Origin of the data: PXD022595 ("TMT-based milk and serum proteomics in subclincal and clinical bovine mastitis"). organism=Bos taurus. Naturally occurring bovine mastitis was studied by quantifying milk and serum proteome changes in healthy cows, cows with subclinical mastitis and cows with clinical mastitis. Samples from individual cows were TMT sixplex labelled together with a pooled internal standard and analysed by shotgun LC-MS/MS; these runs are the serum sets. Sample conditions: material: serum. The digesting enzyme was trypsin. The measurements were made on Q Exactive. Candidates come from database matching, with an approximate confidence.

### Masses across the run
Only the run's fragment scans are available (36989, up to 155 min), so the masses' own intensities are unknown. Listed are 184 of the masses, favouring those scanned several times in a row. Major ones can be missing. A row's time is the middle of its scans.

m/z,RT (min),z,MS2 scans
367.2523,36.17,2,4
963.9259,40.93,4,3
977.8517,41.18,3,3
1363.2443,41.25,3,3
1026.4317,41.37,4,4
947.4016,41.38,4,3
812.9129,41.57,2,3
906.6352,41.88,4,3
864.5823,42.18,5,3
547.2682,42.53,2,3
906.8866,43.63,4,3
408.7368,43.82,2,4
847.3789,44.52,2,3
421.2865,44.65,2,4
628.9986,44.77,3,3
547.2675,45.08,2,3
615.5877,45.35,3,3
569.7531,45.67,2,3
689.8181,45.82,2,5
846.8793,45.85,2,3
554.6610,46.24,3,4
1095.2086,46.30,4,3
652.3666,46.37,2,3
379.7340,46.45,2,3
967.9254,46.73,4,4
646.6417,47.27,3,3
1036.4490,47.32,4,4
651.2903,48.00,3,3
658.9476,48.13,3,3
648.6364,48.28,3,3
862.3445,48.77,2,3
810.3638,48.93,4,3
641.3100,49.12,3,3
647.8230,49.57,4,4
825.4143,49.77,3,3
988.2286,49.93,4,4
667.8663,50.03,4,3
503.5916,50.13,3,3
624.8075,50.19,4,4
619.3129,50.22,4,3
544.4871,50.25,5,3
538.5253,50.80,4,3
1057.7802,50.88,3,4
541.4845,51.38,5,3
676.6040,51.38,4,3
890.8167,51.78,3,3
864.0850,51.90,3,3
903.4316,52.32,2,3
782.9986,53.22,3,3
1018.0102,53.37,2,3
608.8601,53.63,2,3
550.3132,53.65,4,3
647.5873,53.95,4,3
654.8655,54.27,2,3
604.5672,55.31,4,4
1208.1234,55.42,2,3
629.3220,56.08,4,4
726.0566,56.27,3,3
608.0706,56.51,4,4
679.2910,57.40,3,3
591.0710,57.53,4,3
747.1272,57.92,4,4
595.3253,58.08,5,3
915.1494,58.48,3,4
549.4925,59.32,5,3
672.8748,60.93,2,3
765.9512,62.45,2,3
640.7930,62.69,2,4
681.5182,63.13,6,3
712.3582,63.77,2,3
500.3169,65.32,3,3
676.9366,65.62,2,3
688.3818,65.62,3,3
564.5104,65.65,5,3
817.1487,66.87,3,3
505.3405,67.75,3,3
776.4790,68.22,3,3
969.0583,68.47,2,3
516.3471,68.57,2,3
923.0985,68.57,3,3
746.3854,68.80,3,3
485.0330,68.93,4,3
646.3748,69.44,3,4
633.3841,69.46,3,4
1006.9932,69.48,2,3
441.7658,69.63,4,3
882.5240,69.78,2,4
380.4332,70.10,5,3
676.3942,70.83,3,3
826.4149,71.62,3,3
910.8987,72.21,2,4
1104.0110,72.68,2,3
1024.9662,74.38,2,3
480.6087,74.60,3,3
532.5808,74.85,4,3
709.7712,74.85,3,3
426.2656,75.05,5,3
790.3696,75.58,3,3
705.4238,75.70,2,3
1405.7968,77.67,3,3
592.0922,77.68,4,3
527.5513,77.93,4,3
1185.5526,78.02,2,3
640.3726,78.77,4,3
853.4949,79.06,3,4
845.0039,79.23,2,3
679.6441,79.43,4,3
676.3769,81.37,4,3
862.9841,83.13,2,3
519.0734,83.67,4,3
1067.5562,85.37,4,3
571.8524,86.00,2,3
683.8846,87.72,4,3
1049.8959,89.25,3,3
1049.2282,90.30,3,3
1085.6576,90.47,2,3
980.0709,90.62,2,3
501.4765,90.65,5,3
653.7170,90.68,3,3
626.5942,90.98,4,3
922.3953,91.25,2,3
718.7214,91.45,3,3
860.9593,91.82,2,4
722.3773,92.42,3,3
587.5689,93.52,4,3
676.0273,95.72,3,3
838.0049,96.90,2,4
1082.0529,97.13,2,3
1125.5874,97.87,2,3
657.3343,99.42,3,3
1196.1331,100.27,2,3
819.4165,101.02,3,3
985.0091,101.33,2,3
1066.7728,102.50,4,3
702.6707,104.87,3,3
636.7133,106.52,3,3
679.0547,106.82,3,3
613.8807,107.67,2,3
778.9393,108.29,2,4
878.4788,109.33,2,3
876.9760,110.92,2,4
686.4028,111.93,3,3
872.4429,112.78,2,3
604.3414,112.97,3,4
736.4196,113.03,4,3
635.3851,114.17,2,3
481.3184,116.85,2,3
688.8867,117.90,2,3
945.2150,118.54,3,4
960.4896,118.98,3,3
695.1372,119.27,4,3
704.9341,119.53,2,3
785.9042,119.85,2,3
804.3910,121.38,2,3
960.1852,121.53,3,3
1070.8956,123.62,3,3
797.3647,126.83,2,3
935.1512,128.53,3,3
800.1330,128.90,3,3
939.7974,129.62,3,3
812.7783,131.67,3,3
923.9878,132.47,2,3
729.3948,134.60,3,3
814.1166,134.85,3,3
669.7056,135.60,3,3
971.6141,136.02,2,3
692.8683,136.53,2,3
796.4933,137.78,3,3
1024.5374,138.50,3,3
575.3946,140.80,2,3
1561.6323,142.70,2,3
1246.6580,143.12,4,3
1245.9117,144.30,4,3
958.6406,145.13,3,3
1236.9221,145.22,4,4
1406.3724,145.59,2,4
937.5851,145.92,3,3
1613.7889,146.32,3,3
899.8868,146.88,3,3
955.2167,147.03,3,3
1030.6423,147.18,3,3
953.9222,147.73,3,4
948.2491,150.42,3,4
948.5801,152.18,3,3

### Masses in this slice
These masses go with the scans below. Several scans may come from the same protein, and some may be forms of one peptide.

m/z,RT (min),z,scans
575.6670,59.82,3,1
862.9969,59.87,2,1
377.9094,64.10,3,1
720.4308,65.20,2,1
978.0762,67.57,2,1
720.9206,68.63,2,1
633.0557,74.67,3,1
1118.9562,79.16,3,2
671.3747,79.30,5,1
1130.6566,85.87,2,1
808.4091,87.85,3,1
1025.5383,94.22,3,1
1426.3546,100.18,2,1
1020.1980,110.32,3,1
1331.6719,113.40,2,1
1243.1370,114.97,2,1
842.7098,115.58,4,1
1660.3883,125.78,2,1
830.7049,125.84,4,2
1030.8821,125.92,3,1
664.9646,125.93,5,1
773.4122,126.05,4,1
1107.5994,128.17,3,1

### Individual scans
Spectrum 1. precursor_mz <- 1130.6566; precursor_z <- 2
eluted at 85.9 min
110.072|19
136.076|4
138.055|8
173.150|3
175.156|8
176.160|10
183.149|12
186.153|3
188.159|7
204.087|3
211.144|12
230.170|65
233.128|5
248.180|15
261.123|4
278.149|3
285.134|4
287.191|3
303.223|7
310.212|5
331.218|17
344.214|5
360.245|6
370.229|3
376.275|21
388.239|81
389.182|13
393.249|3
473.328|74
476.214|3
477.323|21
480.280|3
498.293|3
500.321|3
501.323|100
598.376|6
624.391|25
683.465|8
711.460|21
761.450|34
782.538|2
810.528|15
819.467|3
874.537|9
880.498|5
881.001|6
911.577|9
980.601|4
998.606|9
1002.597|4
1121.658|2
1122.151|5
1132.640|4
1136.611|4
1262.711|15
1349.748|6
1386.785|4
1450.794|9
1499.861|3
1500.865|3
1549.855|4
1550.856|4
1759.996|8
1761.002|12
Fragment ions: {"110.072": "imm(H)", "136.076": "imm(Y)", "183.149": "int IP-CO", "211.144": "int IP", "230.170": "tag ion", "233.128": "int PY-CO", "261.123": "int PY", "285.134": "int HF", "303.223": "a(1)", "310.212": "int PIV", "331.218": "b(1)", "360.245": "a(2)", "370.229": "b(2)-H2O", "376.275": "y(1)", "388.239": "b(2)", "389.182": "int PYQ", "473.328": "a(3)", "476.214": "int SPYQ", "477.323": "y(2)", "498.293": "int PIVTS", "501.323": "b(3)", "598.376": "b(4)", "624.391": "y(3)", "683.465": "a(5)", "711.460": "b(5)", "761.450": "y(4)", "782.538": "a(6)", "810.528": "b(6)", "874.537": "y(5)", "880.498": "y(13)++", "881.001": "y(13)++ 13C", "911.577": "b(7)", "980.601": "b(8)-H2O", "998.606": "b(8)", "1002.597": "y(6)", "1121.658": "precursor-H2O++", "1122.151": "precursor-NH3++", "1262.711": "y(8)", "1349.748": "y(9)", "1386.785": "b(11)", "1450.794": "y(10)", "1499.861": "b(12)", "1500.865": "b(12) 13C", "1549.855": "y(11)", "1550.856": "y(11) 13C", "1759.996": "y(13)", "1761.002": "y(13) 13C"}
Peptide call: (tmt)-TGIPIVTSPYQIHFTK(tmt)
Chance of being right: 0.99

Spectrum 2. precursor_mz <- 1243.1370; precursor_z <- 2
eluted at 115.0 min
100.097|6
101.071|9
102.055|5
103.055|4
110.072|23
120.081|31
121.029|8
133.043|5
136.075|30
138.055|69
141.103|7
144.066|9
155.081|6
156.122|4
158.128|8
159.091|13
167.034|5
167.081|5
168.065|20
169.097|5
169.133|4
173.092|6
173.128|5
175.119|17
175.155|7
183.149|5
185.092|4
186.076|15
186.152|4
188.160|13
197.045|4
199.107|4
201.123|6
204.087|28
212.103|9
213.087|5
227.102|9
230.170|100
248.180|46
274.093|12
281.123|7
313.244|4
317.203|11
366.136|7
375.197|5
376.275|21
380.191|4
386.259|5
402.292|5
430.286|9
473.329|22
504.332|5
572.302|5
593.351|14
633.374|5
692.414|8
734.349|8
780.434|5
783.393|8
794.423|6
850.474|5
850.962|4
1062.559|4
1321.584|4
Fragment ions: {"102.055": "imm(E)", "136.075": "imm(Y)", "175.119": "y(1)", "230.170": "tag ion", "317.203": "b(1)", "375.197": "y(3)", "402.292": "a(2)", "430.286": "b(2)", "593.351": "b(3)", "692.414": "b(4)", "734.349": "y(6)", "850.474": "b(6)"}
Peptide call: (tmt)-SIYVSATVILQ(deam)SGSDMVEAER
Chance of being right: 0.50
Next best: (tmt)-SIYVSATVILQSGSDMVEAER with an M+1 precursor (prob. 0.25); anything else (prob. 0.25)
The 1 Da shift has two readings: isotope or deamidation.

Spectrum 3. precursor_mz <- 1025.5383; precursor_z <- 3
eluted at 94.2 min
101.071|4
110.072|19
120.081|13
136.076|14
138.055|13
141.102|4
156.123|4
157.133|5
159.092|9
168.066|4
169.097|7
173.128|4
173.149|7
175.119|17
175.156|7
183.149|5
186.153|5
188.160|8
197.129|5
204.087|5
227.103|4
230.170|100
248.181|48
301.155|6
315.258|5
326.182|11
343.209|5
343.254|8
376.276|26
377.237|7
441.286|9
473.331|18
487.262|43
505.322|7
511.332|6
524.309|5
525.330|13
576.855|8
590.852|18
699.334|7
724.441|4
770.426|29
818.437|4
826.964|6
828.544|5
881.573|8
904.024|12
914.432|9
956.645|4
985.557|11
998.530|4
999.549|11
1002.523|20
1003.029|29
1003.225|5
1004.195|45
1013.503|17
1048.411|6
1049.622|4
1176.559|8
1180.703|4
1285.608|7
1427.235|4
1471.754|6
Fragment ions: {"120.081": "imm(F)", "136.076": "imm(Y)", "175.119": "y(1)", "230.170": "tag ion", "326.182": "y(3)-NH3", "343.209": "y(3)", "377.237": "b(1)", "441.286": "b(3)++", "487.262": "y(5)", "524.309": "b(2)", "525.330": "b(5)++", "590.852": "b(6)++", "699.334": "y(7)", "770.426": "b(9)++", "826.964": "b(10)++", "881.573": "b(3)", "914.432": "y(9)", "1004.195": "precursor-CH4SO+++", "1013.503": "y(10)", "1176.559": "y(11)", "1180.703": "b(6)", "1471.754": "y(14)-CH4SO"}
Peptide call: (tmt)-FFK(tmt)PAMPFDLM(ox)VYVTNPDGSPAR
Chance of being right: 0.99

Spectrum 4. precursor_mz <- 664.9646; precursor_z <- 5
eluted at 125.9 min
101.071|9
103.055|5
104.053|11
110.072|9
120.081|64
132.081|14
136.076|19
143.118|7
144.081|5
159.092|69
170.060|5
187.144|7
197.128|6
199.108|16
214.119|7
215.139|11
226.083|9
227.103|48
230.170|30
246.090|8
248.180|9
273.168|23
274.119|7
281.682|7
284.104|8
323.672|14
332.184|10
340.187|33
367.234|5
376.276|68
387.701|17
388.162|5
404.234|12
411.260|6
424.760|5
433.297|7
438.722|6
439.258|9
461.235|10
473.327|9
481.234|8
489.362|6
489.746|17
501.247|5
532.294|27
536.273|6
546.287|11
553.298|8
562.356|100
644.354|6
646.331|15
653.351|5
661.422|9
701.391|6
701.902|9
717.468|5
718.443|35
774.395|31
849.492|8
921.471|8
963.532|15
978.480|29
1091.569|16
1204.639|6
Fragment ions: {"101.071": "imm(Q)", "104.053": "imm(M)", "120.081": "imm(F)", "159.092": "imm(W)", "187.144": "int LT-CO", "197.128": "int LT-H2O", "199.108": "int PE-CO", "214.119": "int VN", "215.139": "int LT", "227.103": "int PE", "230.170": "tag ion", "246.090": "int NM", "273.168": "y(2)-NH3++", "274.119": "int SW", "281.682": "y(2)++", "340.187": "int IPE", "376.276": "y(1)", "388.162": "int SWN", "404.234": "b(2)", "439.258": "int PELV", "501.247": "int LSWN", "532.294": "b(3)", "553.298": "int PELVN", "562.356": "y(2)", "644.354": "y(9)-NH3++", "646.331": "b(4)", "661.422": "y(3)", "701.391": "y(10)++", "718.443": "y(4)", "774.395": "b(5)", "849.492": "y(5)", "921.471": "b(6)", "963.532": "y(6)", "978.480": "b(7)", "1091.569": "b(8)", "1204.639": "b(9)"}
Peptide call: (tmt)-SSQNQFGILTLSWNIPELVNMGVWK(tmt) with an M+1 precursor
Chance of being right: 0.95

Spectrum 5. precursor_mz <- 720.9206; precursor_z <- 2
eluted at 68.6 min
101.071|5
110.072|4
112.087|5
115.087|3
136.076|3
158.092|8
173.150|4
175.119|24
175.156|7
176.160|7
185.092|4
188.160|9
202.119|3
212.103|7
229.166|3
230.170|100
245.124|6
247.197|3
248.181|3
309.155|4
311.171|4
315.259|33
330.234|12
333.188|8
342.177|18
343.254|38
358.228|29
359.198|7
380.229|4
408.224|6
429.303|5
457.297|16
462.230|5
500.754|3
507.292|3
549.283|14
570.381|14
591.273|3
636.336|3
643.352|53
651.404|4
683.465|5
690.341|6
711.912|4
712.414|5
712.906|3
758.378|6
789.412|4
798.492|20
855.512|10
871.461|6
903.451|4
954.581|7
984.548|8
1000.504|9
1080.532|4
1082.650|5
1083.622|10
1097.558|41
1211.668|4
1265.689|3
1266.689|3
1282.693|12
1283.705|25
Fragment ions: {"101.071": "imm(Q)", "112.087": "imm(R-NH3)", "158.092": "y(1)-NH3", "175.119": "y(1)", "230.170": "tag ion", "245.124": "y(2)-NH3", "330.234": "a(1)", "342.177": "y(3)-NH3", "358.228": "b(1)", "429.303": "a(2)", "457.297": "b(2)", "570.381": "b(3)", "643.352": "y(6)", "683.465": "b(4)", "711.912": "precursor-H2O++", "712.414": "precursor-NH3++", "758.378": "y(7)", "798.492": "b(5)", "855.512": "b(6)", "871.461": "y(8)", "954.581": "b(7)", "984.548": "y(9)", "1083.622": "y(10)"}
Peptide call: (tmt)-QVLLN(deam)GVQPSR
Chance of being right: 0.99

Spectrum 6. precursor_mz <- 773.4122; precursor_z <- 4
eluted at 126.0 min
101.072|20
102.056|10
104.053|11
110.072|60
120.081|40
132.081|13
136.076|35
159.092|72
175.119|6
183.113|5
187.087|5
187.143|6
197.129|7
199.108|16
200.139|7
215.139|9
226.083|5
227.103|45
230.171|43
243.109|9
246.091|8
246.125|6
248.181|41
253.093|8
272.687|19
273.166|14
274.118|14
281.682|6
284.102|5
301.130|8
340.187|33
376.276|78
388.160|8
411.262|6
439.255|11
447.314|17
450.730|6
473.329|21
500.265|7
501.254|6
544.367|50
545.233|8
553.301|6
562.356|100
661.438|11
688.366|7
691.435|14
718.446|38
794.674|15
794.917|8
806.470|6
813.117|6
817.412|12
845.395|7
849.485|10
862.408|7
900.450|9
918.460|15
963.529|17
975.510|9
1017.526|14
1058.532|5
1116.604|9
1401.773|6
Fragment ions: {"101.072": "imm(Q)", "102.056": "imm(E)", "104.053": "imm(M)", "120.081": "imm(F)", "159.092": "imm(W)", "230.171": "tag ion", "273.166": "y(2)-NH3++", "281.682": "y(2)++", "340.187": "int IPE", "376.276": "y(1)", "388.160": "int SWN", "439.255": "int PELV", "545.233": "b(5)", "553.301": "int PELVN", "562.356": "y(2)", "718.446": "y(4)", "849.485": "y(5)", "862.408": "b(8)", "963.529": "y(6)", "1058.532": "b(10)-H2O", "1401.773": "y(10)"}
Peptide call: SSQNQFGILTLSWNIPELVNMGVWK(tmt)
Chance of being right: 0.90

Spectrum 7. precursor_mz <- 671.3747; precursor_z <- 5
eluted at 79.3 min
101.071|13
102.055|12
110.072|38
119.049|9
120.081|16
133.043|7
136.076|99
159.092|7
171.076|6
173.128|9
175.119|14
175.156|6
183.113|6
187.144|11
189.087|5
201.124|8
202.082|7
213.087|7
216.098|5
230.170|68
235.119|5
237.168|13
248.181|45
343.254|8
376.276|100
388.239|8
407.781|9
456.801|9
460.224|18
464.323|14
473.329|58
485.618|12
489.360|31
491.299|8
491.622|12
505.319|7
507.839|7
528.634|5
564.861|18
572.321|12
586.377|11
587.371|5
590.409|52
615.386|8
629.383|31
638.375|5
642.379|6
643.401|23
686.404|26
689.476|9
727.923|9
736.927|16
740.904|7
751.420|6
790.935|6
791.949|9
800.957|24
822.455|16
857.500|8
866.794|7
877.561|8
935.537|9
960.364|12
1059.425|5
Fragment ions: {"101.071": "imm(Q)", "102.055": "imm(E)", "136.076": "imm(Y)", "171.076": "int ST-H2O", "173.128": "int LS-CO", "183.113": "int LS-H2O", "189.087": "int ST", "201.124": "int LS", "202.082": "int SN", "216.098": "int NT", "230.170": "tag ion", "376.276": "y(1)", "407.781": "b(3)++", "464.323": "b(4)++", "489.360": "y(2)", "507.839": "b(5)++", "564.861": "b(6)++", "590.409": "y(3)", "629.383": "b(7)++", "686.404": "b(8)++", "689.476": "y(4)", "727.923": "b(9)-H2O++", "736.927": "b(9)++", "791.949": "b(10)-H2O++", "800.957": "b(10)++", "857.500": "b(11)++", "877.561": "y(6)"}
Peptide call: (tmt)-K(tmt)QVLSNENTQLNSNNGYLSTVTIK(tmt)
Chance of being right: 0.90

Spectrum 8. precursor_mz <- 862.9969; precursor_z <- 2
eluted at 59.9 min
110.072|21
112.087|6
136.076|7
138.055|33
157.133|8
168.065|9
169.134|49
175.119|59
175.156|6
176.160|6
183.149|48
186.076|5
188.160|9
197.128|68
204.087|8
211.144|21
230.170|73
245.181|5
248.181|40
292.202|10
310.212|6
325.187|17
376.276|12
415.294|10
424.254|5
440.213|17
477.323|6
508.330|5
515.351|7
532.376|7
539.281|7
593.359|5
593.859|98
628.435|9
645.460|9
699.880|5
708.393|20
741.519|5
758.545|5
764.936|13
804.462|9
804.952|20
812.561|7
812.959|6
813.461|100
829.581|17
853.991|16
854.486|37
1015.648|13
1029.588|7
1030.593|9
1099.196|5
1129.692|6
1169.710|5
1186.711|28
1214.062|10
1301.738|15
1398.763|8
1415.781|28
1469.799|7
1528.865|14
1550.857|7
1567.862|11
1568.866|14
Fragment ions: {"112.087": "imm(R-NH3)", "169.134": "a(2)", "175.119": "y(1)", "183.149": "int PI-CO", "197.128": "b(2)", "211.144": "int PI", "230.170": "tag ion", "292.202": "b(3)-H2O", "310.212": "b(3)", "325.187": "int PIN", "424.254": "b(4)", "440.213": "int PIND", "508.330": "y(7)++", "515.351": "y(2)-NH3", "532.376": "y(2)", "539.281": "b(5)", "593.859": "y(9)++", "628.435": "y(3)-NH3", "645.460": "y(3)", "699.880": "y(11)-NH3++", "708.393": "y(11)++", "741.519": "y(4)-NH3", "758.545": "y(4)", "764.936": "y(12)++", "804.462": "y(13)-H2O++", "804.952": "y(13)-NH3++", "812.561": "y(5)-NH3", "813.461": "y(13)++", "829.581": "y(5)", "853.991": "precursor-H2O++", "854.486": "precursor-NH3++", "1015.648": "y(7)", "1129.692": "y(8)", "1186.711": "y(9)", "1301.738": "y(10)", "1398.763": "y(11)-NH3", "1415.781": "y(11)", "1528.865": "y(12)"}
Peptide call: VPINDGNGEAILK(tmt)R
Chance of being right: 0.99

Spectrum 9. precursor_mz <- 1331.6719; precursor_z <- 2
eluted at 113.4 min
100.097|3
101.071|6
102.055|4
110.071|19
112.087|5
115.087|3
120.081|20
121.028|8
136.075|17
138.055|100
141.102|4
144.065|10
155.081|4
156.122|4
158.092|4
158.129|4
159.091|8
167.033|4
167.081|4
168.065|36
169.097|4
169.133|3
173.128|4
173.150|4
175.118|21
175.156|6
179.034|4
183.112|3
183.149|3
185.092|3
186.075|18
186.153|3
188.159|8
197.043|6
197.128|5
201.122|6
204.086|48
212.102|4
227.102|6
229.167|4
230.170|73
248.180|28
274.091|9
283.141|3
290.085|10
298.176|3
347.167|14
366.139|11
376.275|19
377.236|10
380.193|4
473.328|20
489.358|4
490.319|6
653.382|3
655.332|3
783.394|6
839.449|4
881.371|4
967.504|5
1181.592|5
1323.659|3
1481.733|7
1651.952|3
Fragment ions: {"101.071": "imm(Q)", "102.055": "imm(E)", "112.087": "imm(R-NH3)", "120.081": "imm(F)", "136.075": "imm(Y)", "158.092": "y(1)-NH3", "175.118": "y(1)", "230.170": "tag ion", "347.167": "y(3)", "377.236": "b(1)", "490.319": "b(2)", "653.382": "b(3)", "839.449": "b(5)", "967.504": "b(6)", "1181.592": "b(8)", "1323.659": "y(12)", "1481.733": "y(14)"}
Peptide call: (tmt)-FLYGEQVDGTAFVIFGVQDGDR
Chance of being right: 0.90

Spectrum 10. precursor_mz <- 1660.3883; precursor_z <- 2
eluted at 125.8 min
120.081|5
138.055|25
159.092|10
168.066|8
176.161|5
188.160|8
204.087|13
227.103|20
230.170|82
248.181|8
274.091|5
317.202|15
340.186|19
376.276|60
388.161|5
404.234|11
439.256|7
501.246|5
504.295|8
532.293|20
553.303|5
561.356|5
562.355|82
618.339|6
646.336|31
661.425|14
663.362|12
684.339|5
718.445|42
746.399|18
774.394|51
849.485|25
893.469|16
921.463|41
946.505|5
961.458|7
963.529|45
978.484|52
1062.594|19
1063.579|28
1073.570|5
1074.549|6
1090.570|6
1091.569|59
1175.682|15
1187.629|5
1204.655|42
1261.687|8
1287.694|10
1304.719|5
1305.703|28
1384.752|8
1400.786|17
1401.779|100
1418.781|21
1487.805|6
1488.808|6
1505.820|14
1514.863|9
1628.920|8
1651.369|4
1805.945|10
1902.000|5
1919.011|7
Against scan 6, this peptide measures about 229.14 Da heavier. Recurring here: that scan's y(1), y(2), y(4), y(5), y(6) and y(10). Moved by the same mass: that scan's b(8) to 1091.569.
Fragment ions: {"120.081": "imm(F)", "159.092": "imm(W)", "227.103": "int PE", "230.170": "tag ion", "317.202": "b(1)", "340.186": "int IPE", "376.276": "y(1)", "388.161": "int SWN", "404.234": "b(2)", "439.256": "int PELV", "501.246": "int LSWN", "504.295": "a(3)", "532.293": "b(3)", "553.303": "int PELVN", "562.355": "y(2)", "618.339": "a(4)", "646.336": "b(4)", "661.425": "y(3)", "684.339": "int PELVNM", "718.445": "y(4)", "746.399": "a(5)", "774.394": "b(5)", "849.485": "y(5)", "893.469": "a(6)", "921.463": "b(6)", "946.505": "y(6)-NH3", "961.458": "b(7)-NH3", "963.529": "y(6)", "978.484": "b(7)", "1062.594": "y(7)", "1063.579": "a(8)", "1074.549": "b(8)-NH3", "1091.569": "b(8)", "1175.682": "y(8)", "1187.629": "b(9)-NH3", "1204.655": "b(9)", "1287.694": "b(10)-H2O", "1304.719": "y(9)", "1305.703": "b(10)", "1384.752": "y(10)-NH3", "1400.786": "b(11)-H2O", "1401.779": "y(10)", "1418.781": "b(11)", "1487.805": "b(12)-H2O", "1488.808": "b(12)-H2O 13C", "1505.820": "b(12)", "1514.863": "y(11)", "1805.945": "b(14)", "1902.000": "y(14)", "1919.011": "b(15)"}
Peptide call: (tmt)-SSQNQFGILTLSWNIPELVNMGVWK(tmt)
Chance of being right: 0.90

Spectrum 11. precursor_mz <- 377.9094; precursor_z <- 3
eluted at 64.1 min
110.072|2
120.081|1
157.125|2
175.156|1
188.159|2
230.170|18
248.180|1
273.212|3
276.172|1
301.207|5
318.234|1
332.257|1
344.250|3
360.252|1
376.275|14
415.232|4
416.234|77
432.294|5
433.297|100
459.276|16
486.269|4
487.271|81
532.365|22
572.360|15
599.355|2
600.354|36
Fragment ions: {"230.170": "tag ion", "273.212": "a(1)", "301.207": "b(1)", "376.275": "y(1)", "416.234": "b(2)", "433.297": "y(2)", "459.276": "a(3)", "487.271": "b(3)", "532.365": "y(3)", "572.360": "a(4)", "600.354": "b(4)"}
Peptide call: (tmt)-ADALVGK(tmt)
Chance of being right: 0.99

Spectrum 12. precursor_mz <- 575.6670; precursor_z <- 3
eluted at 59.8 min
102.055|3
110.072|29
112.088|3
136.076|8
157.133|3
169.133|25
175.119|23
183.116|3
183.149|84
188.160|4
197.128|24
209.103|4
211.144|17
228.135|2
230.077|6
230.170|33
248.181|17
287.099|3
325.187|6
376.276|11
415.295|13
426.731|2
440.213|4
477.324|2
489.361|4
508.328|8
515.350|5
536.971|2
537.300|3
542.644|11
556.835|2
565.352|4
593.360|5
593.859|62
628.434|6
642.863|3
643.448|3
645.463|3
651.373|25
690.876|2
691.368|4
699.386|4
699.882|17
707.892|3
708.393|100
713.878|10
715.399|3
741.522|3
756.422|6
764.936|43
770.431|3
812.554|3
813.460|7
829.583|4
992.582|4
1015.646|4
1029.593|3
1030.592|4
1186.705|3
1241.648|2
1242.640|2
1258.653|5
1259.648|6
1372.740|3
The same neutral mass as scan 8, in a different charge state and at about the same time. Shared peaks include scan 8's y(5), y(7), y(7)++, y(9), y(9)++, y(11)++, y(12)++ and y(13)++.
Fragment ions: {"102.055": "imm(E)", "112.088": "imm(R-NH3)", "169.133": "a(2)", "175.119": "y(1)", "183.149": "int PI-CO", "197.128": "b(2)", "211.144": "int PI", "228.135": "int IN", "230.077": "int ND", "230.170": "tag ion", "287.099": "int NDG", "325.187": "int PIN", "415.295": "y(5)++", "440.213": "int PIND", "508.328": "y(7)++", "515.350": "y(2)-NH3", "542.644": "y(13)+++", "556.835": "y(8)-NH3++", "565.352": "y(8)++", "593.859": "y(9)++", "628.434": "y(3)-NH3", "642.863": "y(10)-NH3++", "645.463": "y(3)", "651.373": "y(10)++", "699.386": "y(11)-H2O++", "699.882": "y(11)-NH3++", "708.393": "y(11)++", "741.522": "y(4)-NH3", "756.422": "y(12)-NH3++", "764.936": "y(12)++", "812.554": "y(5)-NH3", "813.460": "y(13)++", "829.583": "y(5)", "1015.646": "y(7)", "1186.705": "y(9)"}
Peptide call: VPINDGNGEAILK(tmt)R
Chance of being right: 0.99

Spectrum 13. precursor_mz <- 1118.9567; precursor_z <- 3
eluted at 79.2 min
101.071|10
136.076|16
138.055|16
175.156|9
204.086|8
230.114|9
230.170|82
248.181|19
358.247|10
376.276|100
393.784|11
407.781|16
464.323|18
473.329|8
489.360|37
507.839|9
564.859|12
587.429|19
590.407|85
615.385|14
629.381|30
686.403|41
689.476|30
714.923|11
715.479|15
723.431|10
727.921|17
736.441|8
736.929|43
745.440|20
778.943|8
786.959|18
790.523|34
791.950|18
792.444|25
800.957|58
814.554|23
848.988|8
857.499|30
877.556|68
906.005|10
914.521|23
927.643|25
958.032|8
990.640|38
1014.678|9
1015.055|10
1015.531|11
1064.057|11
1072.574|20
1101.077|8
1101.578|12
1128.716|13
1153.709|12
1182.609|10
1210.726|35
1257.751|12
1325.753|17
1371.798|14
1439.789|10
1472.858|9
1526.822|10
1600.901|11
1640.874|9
Fragment ions: {"101.071": "imm(Q)", "136.076": "imm(Y)", "230.114": "int TQ", "230.170": "tag ion", "358.247": "b(2)++", "376.276": "y(1)", "407.781": "b(3)++", "464.323": "b(4)++", "489.360": "y(2)", "507.839": "b(5)++", "564.859": "b(6)++", "587.429": "b(1)", "590.407": "y(3)", "629.381": "b(7)++", "686.403": "b(8)++", "689.476": "y(4)", "715.479": "b(2)", "727.921": "b(9)-H2O++", "736.929": "b(9)++", "790.523": "y(5)", "791.950": "b(10)-H2O++", "792.444": "b(10)-NH3++", "800.957": "b(10)++", "814.554": "b(3)", "848.988": "b(11)-NH3++", "857.499": "b(11)++", "877.556": "y(6)", "906.005": "b(12)-NH3++", "914.521": "b(12)++", "927.643": "b(4)", "958.032": "b(13)++", "990.640": "y(7)", "1014.678": "b(5)", "1015.055": "b(14)++", "1064.057": "b(15)-NH3++", "1072.574": "b(15)++", "1101.077": "b(16)++", "1101.578": "b(16)++ 13C", "1128.716": "b(6)", "1153.709": "y(8)", "1182.609": "b(17)++", "1210.726": "y(9)", "1257.751": "b(7)", "1325.753": "y(10)", "1371.798": "b(8)", "1439.789": "y(11)", "1472.858": "b(9)", "1526.822": "y(12)", "1600.901": "b(10)", "1640.874": "y(13)"}
Peptide call: (tmt)-K(tmt)QVLSNENTQLNSNN(deam)GYLSTVTIK(tmt) with an M+1 precursor
Chance of being right: 0.90

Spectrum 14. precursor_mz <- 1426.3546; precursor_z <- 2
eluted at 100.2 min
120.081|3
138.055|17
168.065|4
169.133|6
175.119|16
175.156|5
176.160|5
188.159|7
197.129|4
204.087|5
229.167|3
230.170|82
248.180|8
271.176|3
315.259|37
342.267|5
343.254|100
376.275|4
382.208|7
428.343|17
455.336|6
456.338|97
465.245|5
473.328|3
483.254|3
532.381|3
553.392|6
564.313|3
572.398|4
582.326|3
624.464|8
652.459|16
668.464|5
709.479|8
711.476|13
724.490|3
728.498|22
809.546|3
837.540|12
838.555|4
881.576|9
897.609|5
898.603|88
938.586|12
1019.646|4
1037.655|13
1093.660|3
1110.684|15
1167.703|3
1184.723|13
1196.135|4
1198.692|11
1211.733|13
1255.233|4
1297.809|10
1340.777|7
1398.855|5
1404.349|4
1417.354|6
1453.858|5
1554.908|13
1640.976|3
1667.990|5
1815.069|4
Fragment ions: {"120.081": "imm(F)", "169.133": "int PV-CO", "175.119": "y(1)", "197.129": "int PV", "230.170": "tag ion", "315.259": "a(1)", "343.254": "b(1)", "382.208": "int PVGQ", "428.343": "a(2)", "456.338": "b(2)", "483.254": "int PVGQT", "532.381": "y(2)", "553.392": "b(3)", "582.326": "int PVGQTV", "624.464": "a(4)", "652.459": "b(4)", "709.479": "b(5)", "711.476": "y(4)-NH3", "728.498": "y(4)", "809.546": "a(6)", "837.540": "b(6)", "881.576": "y(6)-NH3", "898.603": "y(6)", "938.586": "b(7)", "1019.646": "b(8)-H2O", "1037.655": "b(8)", "1093.660": "y(8)-NH3", "1110.684": "y(8)", "1167.703": "b(9)-NH3", "1184.723": "b(9)", "1198.692": "y(20)++", "1211.733": "y(9)", "1255.233": "y(21)++", "1297.809": "b(10)", "1340.777": "y(10)", "1398.855": "b(11)", "1417.354": "precursor-H2O++", "1453.858": "y(11)", "1554.908": "y(12)", "1640.976": "b(13)", "1667.990": "y(13)", "1815.069": "y(14)"}
Peptide call: (tmt)-LLPVGQTVFITIETPDGIPVK(tmt)R
Chance of being right: 0.99

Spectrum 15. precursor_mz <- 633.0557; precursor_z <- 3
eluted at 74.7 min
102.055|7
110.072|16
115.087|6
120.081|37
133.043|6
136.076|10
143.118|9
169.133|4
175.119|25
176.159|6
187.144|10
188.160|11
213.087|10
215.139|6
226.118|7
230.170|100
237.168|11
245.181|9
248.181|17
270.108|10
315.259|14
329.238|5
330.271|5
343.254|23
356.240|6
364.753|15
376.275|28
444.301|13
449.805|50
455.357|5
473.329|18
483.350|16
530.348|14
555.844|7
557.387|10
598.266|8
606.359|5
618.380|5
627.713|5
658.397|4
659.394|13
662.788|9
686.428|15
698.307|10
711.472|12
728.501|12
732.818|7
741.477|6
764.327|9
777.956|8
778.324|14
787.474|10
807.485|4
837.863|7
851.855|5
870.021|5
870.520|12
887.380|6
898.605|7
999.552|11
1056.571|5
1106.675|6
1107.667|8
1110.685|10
Compared with scan 14, the neutral mass is about 954.55 Da lighter. The peaks in common include that scan's b(1), y(1), y(4), y(6) and y(8). Shifted by that mass, divided by the ion's charge: scan 14's b(11) to 444.301 (b(2) here), b(13) to 686.428 (b(4) here), y(21)++ to 777.956 (y(12)++ here).
Fragment ions: {"102.055": "imm(E)", "175.119": "y(1)", "230.170": "tag ion", "270.108": "int PDG", "315.259": "a(1)", "343.254": "b(1)", "356.240": "y(4)-NH3++", "364.753": "y(4)++", "444.301": "b(2)", "449.805": "y(6)++", "555.844": "y(8)++", "557.387": "b(3)", "686.428": "b(4)", "711.472": "y(4)-NH3", "728.501": "y(4)", "777.956": "y(12)++", "787.474": "b(5)", "898.605": "y(6)", "999.552": "b(7)", "1056.571": "b(8)", "1110.685": "y(8)"}
Peptide call: (tmt)-ITIETPDGIPVK(tmt)R
Chance of being right: 0.99

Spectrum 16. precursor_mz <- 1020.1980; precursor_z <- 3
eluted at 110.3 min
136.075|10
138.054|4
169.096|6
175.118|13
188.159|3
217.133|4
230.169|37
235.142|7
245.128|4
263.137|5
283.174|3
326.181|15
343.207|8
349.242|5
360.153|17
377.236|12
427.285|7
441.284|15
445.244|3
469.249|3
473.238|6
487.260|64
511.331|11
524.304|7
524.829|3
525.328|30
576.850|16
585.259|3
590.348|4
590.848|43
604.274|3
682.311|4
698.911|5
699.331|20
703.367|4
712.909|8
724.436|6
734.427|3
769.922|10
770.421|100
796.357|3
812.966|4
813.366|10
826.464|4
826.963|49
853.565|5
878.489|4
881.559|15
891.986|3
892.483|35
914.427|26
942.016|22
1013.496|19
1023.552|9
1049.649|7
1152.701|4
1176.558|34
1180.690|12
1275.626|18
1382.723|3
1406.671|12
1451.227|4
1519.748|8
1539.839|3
Against scan 3, this peptide measures about 16.02 Da lighter. The peaks in common include that scan's b(10)++, y(1), y(3), y(5), y(7), y(9), y(10) and y(11).
Fragment ions: {"136.075": "imm(Y)", "169.096": "int PA", "175.118": "y(1)", "217.133": "int PF-CO", "230.169": "tag ion", "235.142": "int VY-CO", "245.128": "int PF", "263.137": "int VY", "326.181": "y(3)-NH3", "343.207": "y(3)", "349.242": "a(1)", "360.153": "int PFD", "377.236": "b(1)", "441.284": "b(3)++", "469.249": "y(5)-H2O", "473.238": "int PFDL", "487.260": "y(5)", "524.304": "b(2)", "525.328": "b(5)++", "585.259": "y(6)-NH3", "590.848": "b(6)++", "604.274": "int PFDLM", "682.311": "y(7)-NH3", "699.331": "y(7)", "712.909": "b(8)++", "770.421": "b(9)++", "796.357": "y(8)-NH3", "826.963": "b(10)++", "853.565": "a(3)", "881.559": "b(3)", "892.483": "b(11)++", "914.427": "y(9)", "942.016": "b(12)++", "1013.496": "y(10)", "1023.552": "b(13)++", "1049.649": "b(5)", "1152.701": "a(6)", "1176.558": "y(11)", "1180.690": "b(6)", "1275.626": "y(12)", "1406.671": "y(13)", "1519.748": "y(14)", "1539.839": "b(9)"}
Peptide call: (tmt)-FFK(tmt)PAMPFDLMVYVTNPDGSPAR
Chance of being right: 0.99

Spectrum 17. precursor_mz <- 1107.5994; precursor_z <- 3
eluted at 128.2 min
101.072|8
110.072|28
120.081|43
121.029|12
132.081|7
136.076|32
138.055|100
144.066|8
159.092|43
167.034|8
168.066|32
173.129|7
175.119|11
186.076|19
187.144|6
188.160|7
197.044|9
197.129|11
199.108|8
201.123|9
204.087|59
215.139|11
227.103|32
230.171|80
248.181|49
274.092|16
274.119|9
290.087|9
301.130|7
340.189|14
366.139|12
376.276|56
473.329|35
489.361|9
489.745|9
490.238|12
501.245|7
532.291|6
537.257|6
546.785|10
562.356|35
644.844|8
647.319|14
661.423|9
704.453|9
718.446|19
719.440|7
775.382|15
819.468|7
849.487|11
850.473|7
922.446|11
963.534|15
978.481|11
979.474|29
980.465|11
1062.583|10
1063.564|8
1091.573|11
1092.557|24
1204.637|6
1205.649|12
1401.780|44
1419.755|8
Against scan 10, the neutral mass is about 1.01 Da heavier. Shared peaks include that scan's y(1), y(2), y(3), y(4), y(5), y(6), y(7) and y(10). Shifted by that mass: that scan's b(9) to 1205.649.
Fragment ions: {"101.072": "imm(Q)", "120.081": "imm(F)", "159.092": "imm(W)", "230.171": "tag ion", "340.189": "int IPE", "376.276": "y(1)", "501.245": "int LSWN", "532.291": "b(3)", "562.356": "y(2)", "647.319": "b(4)", "661.423": "y(3)", "718.446": "y(4)", "775.382": "b(5)", "849.487": "y(5)", "922.446": "b(6)", "963.534": "y(6)", "979.474": "b(7)", "1062.583": "y(7)", "1092.557": "b(8)", "1205.649": "b(9)", "1401.780": "y(10)", "1419.755": "b(11)"}
Peptide call: (tmt)-SSQN(deam)QFGILTLSWNIPELVNMGVWK(tmt)
Chance of being right: 0.98

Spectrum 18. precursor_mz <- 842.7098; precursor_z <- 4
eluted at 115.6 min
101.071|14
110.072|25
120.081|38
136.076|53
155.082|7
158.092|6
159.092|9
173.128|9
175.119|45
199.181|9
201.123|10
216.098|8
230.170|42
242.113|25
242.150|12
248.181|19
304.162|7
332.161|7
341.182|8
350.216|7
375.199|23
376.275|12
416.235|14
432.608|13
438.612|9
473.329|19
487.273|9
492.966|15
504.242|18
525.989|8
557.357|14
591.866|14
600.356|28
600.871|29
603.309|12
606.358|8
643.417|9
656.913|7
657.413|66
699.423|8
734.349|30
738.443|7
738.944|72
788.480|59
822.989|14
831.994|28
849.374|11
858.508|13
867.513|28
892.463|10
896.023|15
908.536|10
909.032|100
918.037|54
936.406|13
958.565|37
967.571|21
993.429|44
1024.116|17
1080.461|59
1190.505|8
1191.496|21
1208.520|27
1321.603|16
Relative to scan 11, the neutral mass is about 2236.10 Da heavier. The peaks in common include scan 11's b(2), b(3) and b(4).
Fragment ions: {"101.071": "imm(Q)", "136.076": "imm(Y)", "158.092": "y(1)-NH3", "173.128": "int SI-CO", "175.119": "y(1)", "201.123": "int SI", "216.098": "int QS", "230.170": "tag ion", "242.150": "int LQ", "304.162": "y(2)", "375.199": "y(3)", "416.235": "b(2)", "487.273": "b(3)", "504.242": "y(4)", "557.357": "b(7)++", "591.866": "b(8)-H2O++", "600.356": "b(4)", "600.871": "b(8)++", "603.309": "y(5)", "657.413": "b(9)++", "699.423": "b(5)", "734.349": "y(6)", "738.944": "b(10)++", "788.480": "b(11)++", "822.989": "b(12)-H2O++", "831.994": "b(12)++", "849.374": "y(7)", "858.508": "b(13)-H2O++", "867.513": "b(13)++", "909.032": "b(14)-H2O++", "918.037": "b(14)++", "936.406": "y(8)", "958.565": "b(15)-H2O++", "967.571": "b(15)++", "993.429": "y(9)", "1024.116": "b(16)++", "1080.461": "y(10)", "1190.505": "y(11)-H2O", "1191.496": "y(11)-NH3", "1208.520": "y(11)", "1321.603": "y(12)"}
Peptide call: (tmt)-ADALVGK(tmt)SIYVSATVILQSGSDMVEAER
Chance of being right: 0.99

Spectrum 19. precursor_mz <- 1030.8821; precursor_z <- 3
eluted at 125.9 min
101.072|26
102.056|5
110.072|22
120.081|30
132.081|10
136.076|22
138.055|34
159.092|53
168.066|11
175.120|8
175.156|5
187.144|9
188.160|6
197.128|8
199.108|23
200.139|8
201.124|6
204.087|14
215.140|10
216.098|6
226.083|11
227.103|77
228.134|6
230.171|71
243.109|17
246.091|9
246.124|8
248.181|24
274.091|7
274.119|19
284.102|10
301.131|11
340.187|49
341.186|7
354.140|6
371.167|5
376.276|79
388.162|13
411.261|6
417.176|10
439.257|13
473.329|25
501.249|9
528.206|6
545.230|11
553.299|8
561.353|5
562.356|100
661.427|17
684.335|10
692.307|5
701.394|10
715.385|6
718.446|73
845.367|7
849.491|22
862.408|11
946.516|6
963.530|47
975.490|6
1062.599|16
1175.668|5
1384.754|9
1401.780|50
Same neutral mass as scan 6, in a different charge state and at about the same time. The peaks in common include that scan's b(5), b(8), y(1), y(2), y(4), y(5), y(6) and y(10).
Fragment ions: {"101.072": "imm(Q)", "102.056": "imm(E)", "120.081": "imm(F)", "159.092": "imm(W)", "187.144": "int LT-CO", "197.128": "int LT-H2O", "199.108": "int PE-CO", "200.139": "int NI-CO", "201.124": "int LS", "215.140": "int LT", "216.098": "int SQ", "227.103": "int PE", "228.134": "int NI", "230.171": "tag ion", "243.109": "int QN", "246.091": "int NM", "246.124": "int SW-CO", "274.119": "int SW", "301.131": "int WN", "340.187": "int IPE", "371.167": "int QNQ", "376.276": "y(1)", "388.162": "int SWN", "417.176": "b(4)", "439.257": "int PELV", "501.249": "int LSWN", "528.206": "b(5)-NH3", "545.230": "b(5)", "553.299": "int PELVN", "562.356": "y(2)", "661.427": "y(3)", "684.335": "int PELVNM", "692.307": "b(6)", "701.394": "y(10)++", "718.446": "y(4)", "849.491": "y(5)", "862.408": "b(8)", "963.530": "y(6)", "975.490": "b(9)", "1062.599": "y(7)", "1384.754": "y(10)-NH3", "1401.780": "y(10)"}
Peptide call: SSQNQFGILTLSWNIPELVNMGVWK(tmt)
Chance of being right: 0.99

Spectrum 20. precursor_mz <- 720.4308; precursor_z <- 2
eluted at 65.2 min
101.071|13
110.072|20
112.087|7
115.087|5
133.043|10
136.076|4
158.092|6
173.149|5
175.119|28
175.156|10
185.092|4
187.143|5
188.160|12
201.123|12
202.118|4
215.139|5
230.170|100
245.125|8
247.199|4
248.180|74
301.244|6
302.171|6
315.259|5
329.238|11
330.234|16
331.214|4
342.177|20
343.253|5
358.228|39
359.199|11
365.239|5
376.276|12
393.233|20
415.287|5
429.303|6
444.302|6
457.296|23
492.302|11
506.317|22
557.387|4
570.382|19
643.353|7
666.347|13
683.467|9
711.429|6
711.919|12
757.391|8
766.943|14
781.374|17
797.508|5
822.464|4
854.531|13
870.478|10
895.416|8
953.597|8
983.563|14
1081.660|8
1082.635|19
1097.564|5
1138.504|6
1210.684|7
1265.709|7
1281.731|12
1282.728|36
Relative to scan 5, this peptide measures about 0.98 Da lighter. Shared peaks include that scan's b(1), b(2), b(3), b(4), y(1) and y(6). Moved by the same mass: that scan's b(5) to 797.508, b(6) to 854.531, b(7) to 953.597, y(7) to 757.391, y(8) to 870.478.
Fragment ions: {"101.071": "imm(Q)", "112.087": "imm(R-NH3)", "158.092": "y(1)-NH3", "175.119": "y(1)", "230.170": "tag ion", "245.125": "y(2)-NH3", "330.234": "a(1)", "342.177": "y(3)-NH3", "358.228": "b(1)", "429.303": "a(2)", "457.296": "b(2)", "570.382": "b(3)", "643.353": "y(6)", "683.467": "b(4)", "711.429": "precursor-H2O++", "711.919": "precursor-NH3++", "757.391": "y(7)", "797.508": "b(5)", "854.531": "b(6)", "870.478": "y(8)", "953.597": "b(7)", "983.563": "y(9)", "1081.660": "b(8)", "1082.635": "y(10)"}
Peptide call: (tmt)-QVLLNGVQPSR
Chance of being right: 0.99

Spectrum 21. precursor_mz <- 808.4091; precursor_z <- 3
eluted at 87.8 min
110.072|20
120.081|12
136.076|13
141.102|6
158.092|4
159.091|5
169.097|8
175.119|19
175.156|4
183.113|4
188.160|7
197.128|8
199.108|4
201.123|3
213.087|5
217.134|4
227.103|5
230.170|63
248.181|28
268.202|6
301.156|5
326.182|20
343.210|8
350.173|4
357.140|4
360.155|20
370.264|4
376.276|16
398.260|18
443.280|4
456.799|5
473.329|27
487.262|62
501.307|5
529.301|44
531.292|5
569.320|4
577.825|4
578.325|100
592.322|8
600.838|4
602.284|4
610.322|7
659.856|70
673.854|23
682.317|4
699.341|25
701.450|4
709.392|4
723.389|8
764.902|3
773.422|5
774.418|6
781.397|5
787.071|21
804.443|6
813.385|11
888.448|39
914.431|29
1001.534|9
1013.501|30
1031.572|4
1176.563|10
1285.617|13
Relative to scan 3, the neutral mass is about 651.39 Da lighter. The peaks in common include scan 3's y(1), y(3), y(5), y(7), y(9), y(10) and y(11).
Fragment ions: {"120.081": "imm(F)", "136.076": "imm(Y)", "141.102": "int PA-CO", "158.092": "y(1)-NH3", "169.097": "int PA", "175.119": "y(1)", "183.113": "int VT-H2O", "201.123": "int VT", "213.087": "int PD", "230.170": "tag ion", "326.182": "y(3)-NH3", "343.210": "y(3)", "350.173": "y(7)++", "357.140": "int PDGS", "360.155": "int PFD", "370.264": "a(2)", "398.260": "b(2)", "487.262": "y(5)", "501.307": "a(3)", "529.301": "b(3)", "602.284": "y(6)", "682.317": "y(7)-NH3", "699.341": "y(7)", "773.422": "b(5)", "787.071": "precursor-CH4SO+++", "813.385": "y(8)", "888.448": "b(6)", "914.431": "y(9)", "1001.534": "b(7)", "1013.501": "y(10)", "1176.563": "y(11)"}
Peptide call: (tmt)-PAMPFDLM(ox)VYVTNPDGSPAR
Chance of being right: 0.90

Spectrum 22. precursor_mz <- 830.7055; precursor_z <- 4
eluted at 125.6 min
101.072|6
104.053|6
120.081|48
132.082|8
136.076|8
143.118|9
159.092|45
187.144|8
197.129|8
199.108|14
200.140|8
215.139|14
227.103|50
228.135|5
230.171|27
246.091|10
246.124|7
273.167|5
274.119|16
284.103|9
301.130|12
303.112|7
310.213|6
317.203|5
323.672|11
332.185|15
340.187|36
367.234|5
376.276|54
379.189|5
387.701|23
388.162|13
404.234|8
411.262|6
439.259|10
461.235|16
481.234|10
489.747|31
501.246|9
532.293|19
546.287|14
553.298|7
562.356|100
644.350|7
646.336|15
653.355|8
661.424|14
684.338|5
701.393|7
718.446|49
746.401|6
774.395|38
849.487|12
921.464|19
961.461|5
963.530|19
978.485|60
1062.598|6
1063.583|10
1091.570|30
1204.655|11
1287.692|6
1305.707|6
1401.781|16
The same neutral mass as scan 10, at another charge and at about the same time. Recurring here: that scan's y(1), y(2), y(3), y(4), y(5), y(6), y(7) and y(10).
Fragment ions: {"101.072": "imm(Q)", "104.053": "imm(M)", "120.081": "imm(F)", "159.092": "imm(W)", "187.144": "int LT-CO", "197.129": "int LT-H2O", "199.108": "int PE-CO", "200.140": "int NI-CO", "215.139": "int LT", "227.103": "int PE", "228.135": "int NI", "230.171": "tag ion", "246.091": "int NM", "246.124": "int SW-CO", "273.167": "y(2)-NH3++", "274.119": "int SW", "301.130": "int WN", "303.112": "int NMG", "317.203": "b(1)", "340.187": "int IPE", "376.276": "y(1)", "388.162": "int SWN", "404.234": "b(2)", "439.259": "int PELV", "501.246": "int LSWN", "532.293": "b(3)", "553.298": "int PELVN", "562.356": "y(2)", "644.350": "y(9)-NH3++", "646.336": "b(4)", "661.424": "y(3)", "684.338": "int PELVNM", "701.393": "y(10)++", "718.446": "y(4)", "746.401": "a(5)", "774.395": "b(5)", "849.487": "y(5)", "921.464": "b(6)", "961.461": "b(7)-NH3", "963.530": "y(6)", "978.485": "b(7)", "1062.598": "y(7)", "1091.570": "b(8)", "1204.655": "b(9)", "1287.692": "b(10)-H2O", "1305.707": "b(10)", "1401.781": "y(10)"}
Peptide call: (tmt)-SSQNQFGILTLSWNIPELVNMGVWK(tmt)
Chance of being right: 0.99

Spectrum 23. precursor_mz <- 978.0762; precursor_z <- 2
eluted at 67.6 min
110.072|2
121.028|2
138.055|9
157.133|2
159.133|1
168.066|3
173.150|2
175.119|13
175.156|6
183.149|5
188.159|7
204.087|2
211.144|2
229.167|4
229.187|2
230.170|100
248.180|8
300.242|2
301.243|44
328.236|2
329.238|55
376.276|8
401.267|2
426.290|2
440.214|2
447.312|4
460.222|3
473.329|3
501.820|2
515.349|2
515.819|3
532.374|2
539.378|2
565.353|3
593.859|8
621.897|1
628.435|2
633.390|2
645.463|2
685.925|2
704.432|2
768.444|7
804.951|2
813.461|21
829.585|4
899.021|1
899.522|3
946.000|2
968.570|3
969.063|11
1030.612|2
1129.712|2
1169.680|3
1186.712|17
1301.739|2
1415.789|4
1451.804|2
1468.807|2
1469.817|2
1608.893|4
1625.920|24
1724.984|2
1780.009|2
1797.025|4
Fragment ions: {"175.119": "y(1)", "183.149": "int PI-CO", "211.144": "int PI", "230.170": "tag ion", "301.243": "a(1)", "329.238": "b(1)", "426.290": "b(2)", "440.214": "int PIND", "515.349": "y(2)-NH3", "532.374": "y(2)", "539.378": "b(3)", "565.353": "y(8)++", "593.859": "y(9)++", "628.435": "y(3)-NH3", "645.463": "y(3)", "768.444": "b(5)", "804.951": "y(13)-NH3++", "813.461": "y(13)++", "829.585": "y(5)", "968.570": "precursor-H2O++", "969.063": "precursor-NH3++", "1169.680": "y(9)-NH3", "1186.712": "y(9)", "1301.739": "y(10)", "1415.789": "y(11)", "1608.893": "y(13)-NH3", "1625.920": "y(13)"}
Peptide call: (tmt)-VPINDGNGEAILK(tmt)R with an M+1 precursor
Chance of being right: 0.99

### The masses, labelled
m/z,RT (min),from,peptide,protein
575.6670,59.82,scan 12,VPINDGNGEAILK(tmt)R,C3
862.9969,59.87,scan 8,VPINDGNGEAILK(tmt)R,C3
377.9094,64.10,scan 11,(tmt)-ADALVGK(tmt),C3
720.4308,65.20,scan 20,(tmt)-QVLLNGVQPSR,C3
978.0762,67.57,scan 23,(tmt)-VPINDGNGEAILK(tmt)R with an M+1 precursor,C3
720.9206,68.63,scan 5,(tmt)-QVLLN(deam)GVQPSR,C3
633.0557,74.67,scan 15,(tmt)-ITIETPDGIPVK(tmt)R,C3
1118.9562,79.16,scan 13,(tmt)-K(tmt)QVLSNENTQLNSNN(deam)GYLSTVTIK(tmt) with an M+1 precursor,C3
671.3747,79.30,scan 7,(tmt)-K(tmt)QVLSNENTQLNSNNGYLSTVTIK(tmt),C3
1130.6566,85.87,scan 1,(tmt)-TGIPIVTSPYQIHFTK(tmt),C3
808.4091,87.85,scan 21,(tmt)-PAMPFDLM(ox)VYVTNPDGSPAR,C3
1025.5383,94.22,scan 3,(tmt)-FFK(tmt)PAMPFDLM(ox)VYVTNPDGSPAR,C3
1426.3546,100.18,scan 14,(tmt)-LLPVGQTVFITIETPDGIPVK(tmt)R,C3
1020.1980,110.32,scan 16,(tmt)-FFK(tmt)PAMPFDLMVYVTNPDGSPAR,C3
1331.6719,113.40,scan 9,(tmt)-FLYGEQVDGTAFVIFGVQDGDR,C3
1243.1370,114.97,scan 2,(tmt)-SIYVSATVILQ(deam)SGSDMVEAER (uncertain),"C3, if the peptide is right"
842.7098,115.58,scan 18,(tmt)-ADALVGK(tmt)SIYVSATVILQSGSDMVEAER,C3
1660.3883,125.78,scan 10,(tmt)-SSQNQFGILTLSWNIPELVNMGVWK(tmt),C3
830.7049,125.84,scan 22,(tmt)-SSQNQFGILTLSWNIPELVNMGVWK(tmt),C3
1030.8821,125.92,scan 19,SSQNQFGILTLSWNIPELVNMGVWK(tmt),C3
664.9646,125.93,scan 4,(tmt)-SSQNQFGILTLSWNIPELVNMGVWK(tmt) with an M+1 precursor,C3
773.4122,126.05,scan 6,SSQNQFGILTLSWNIPELVNMGVWK(tmt),C3
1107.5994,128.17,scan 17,(tmt)-SSQN(deam)QFGILTLSWNIPELVNMGVWK(tmt),C3

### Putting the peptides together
- Scans 1, 3, 4, 5, 6, 7, 8, 9, 10, 11, 12, 13, 14, 15, 16, 17, 18, 19, 20, 21, 22 and 23: 12 peptides of Complement C3 (C3, Q2UVX4). These scans cover residues 66-89, 155-176, 180-204, 258-279, 290-358 and 362-384 of its 1661 residues. Scan 2 may belong here too.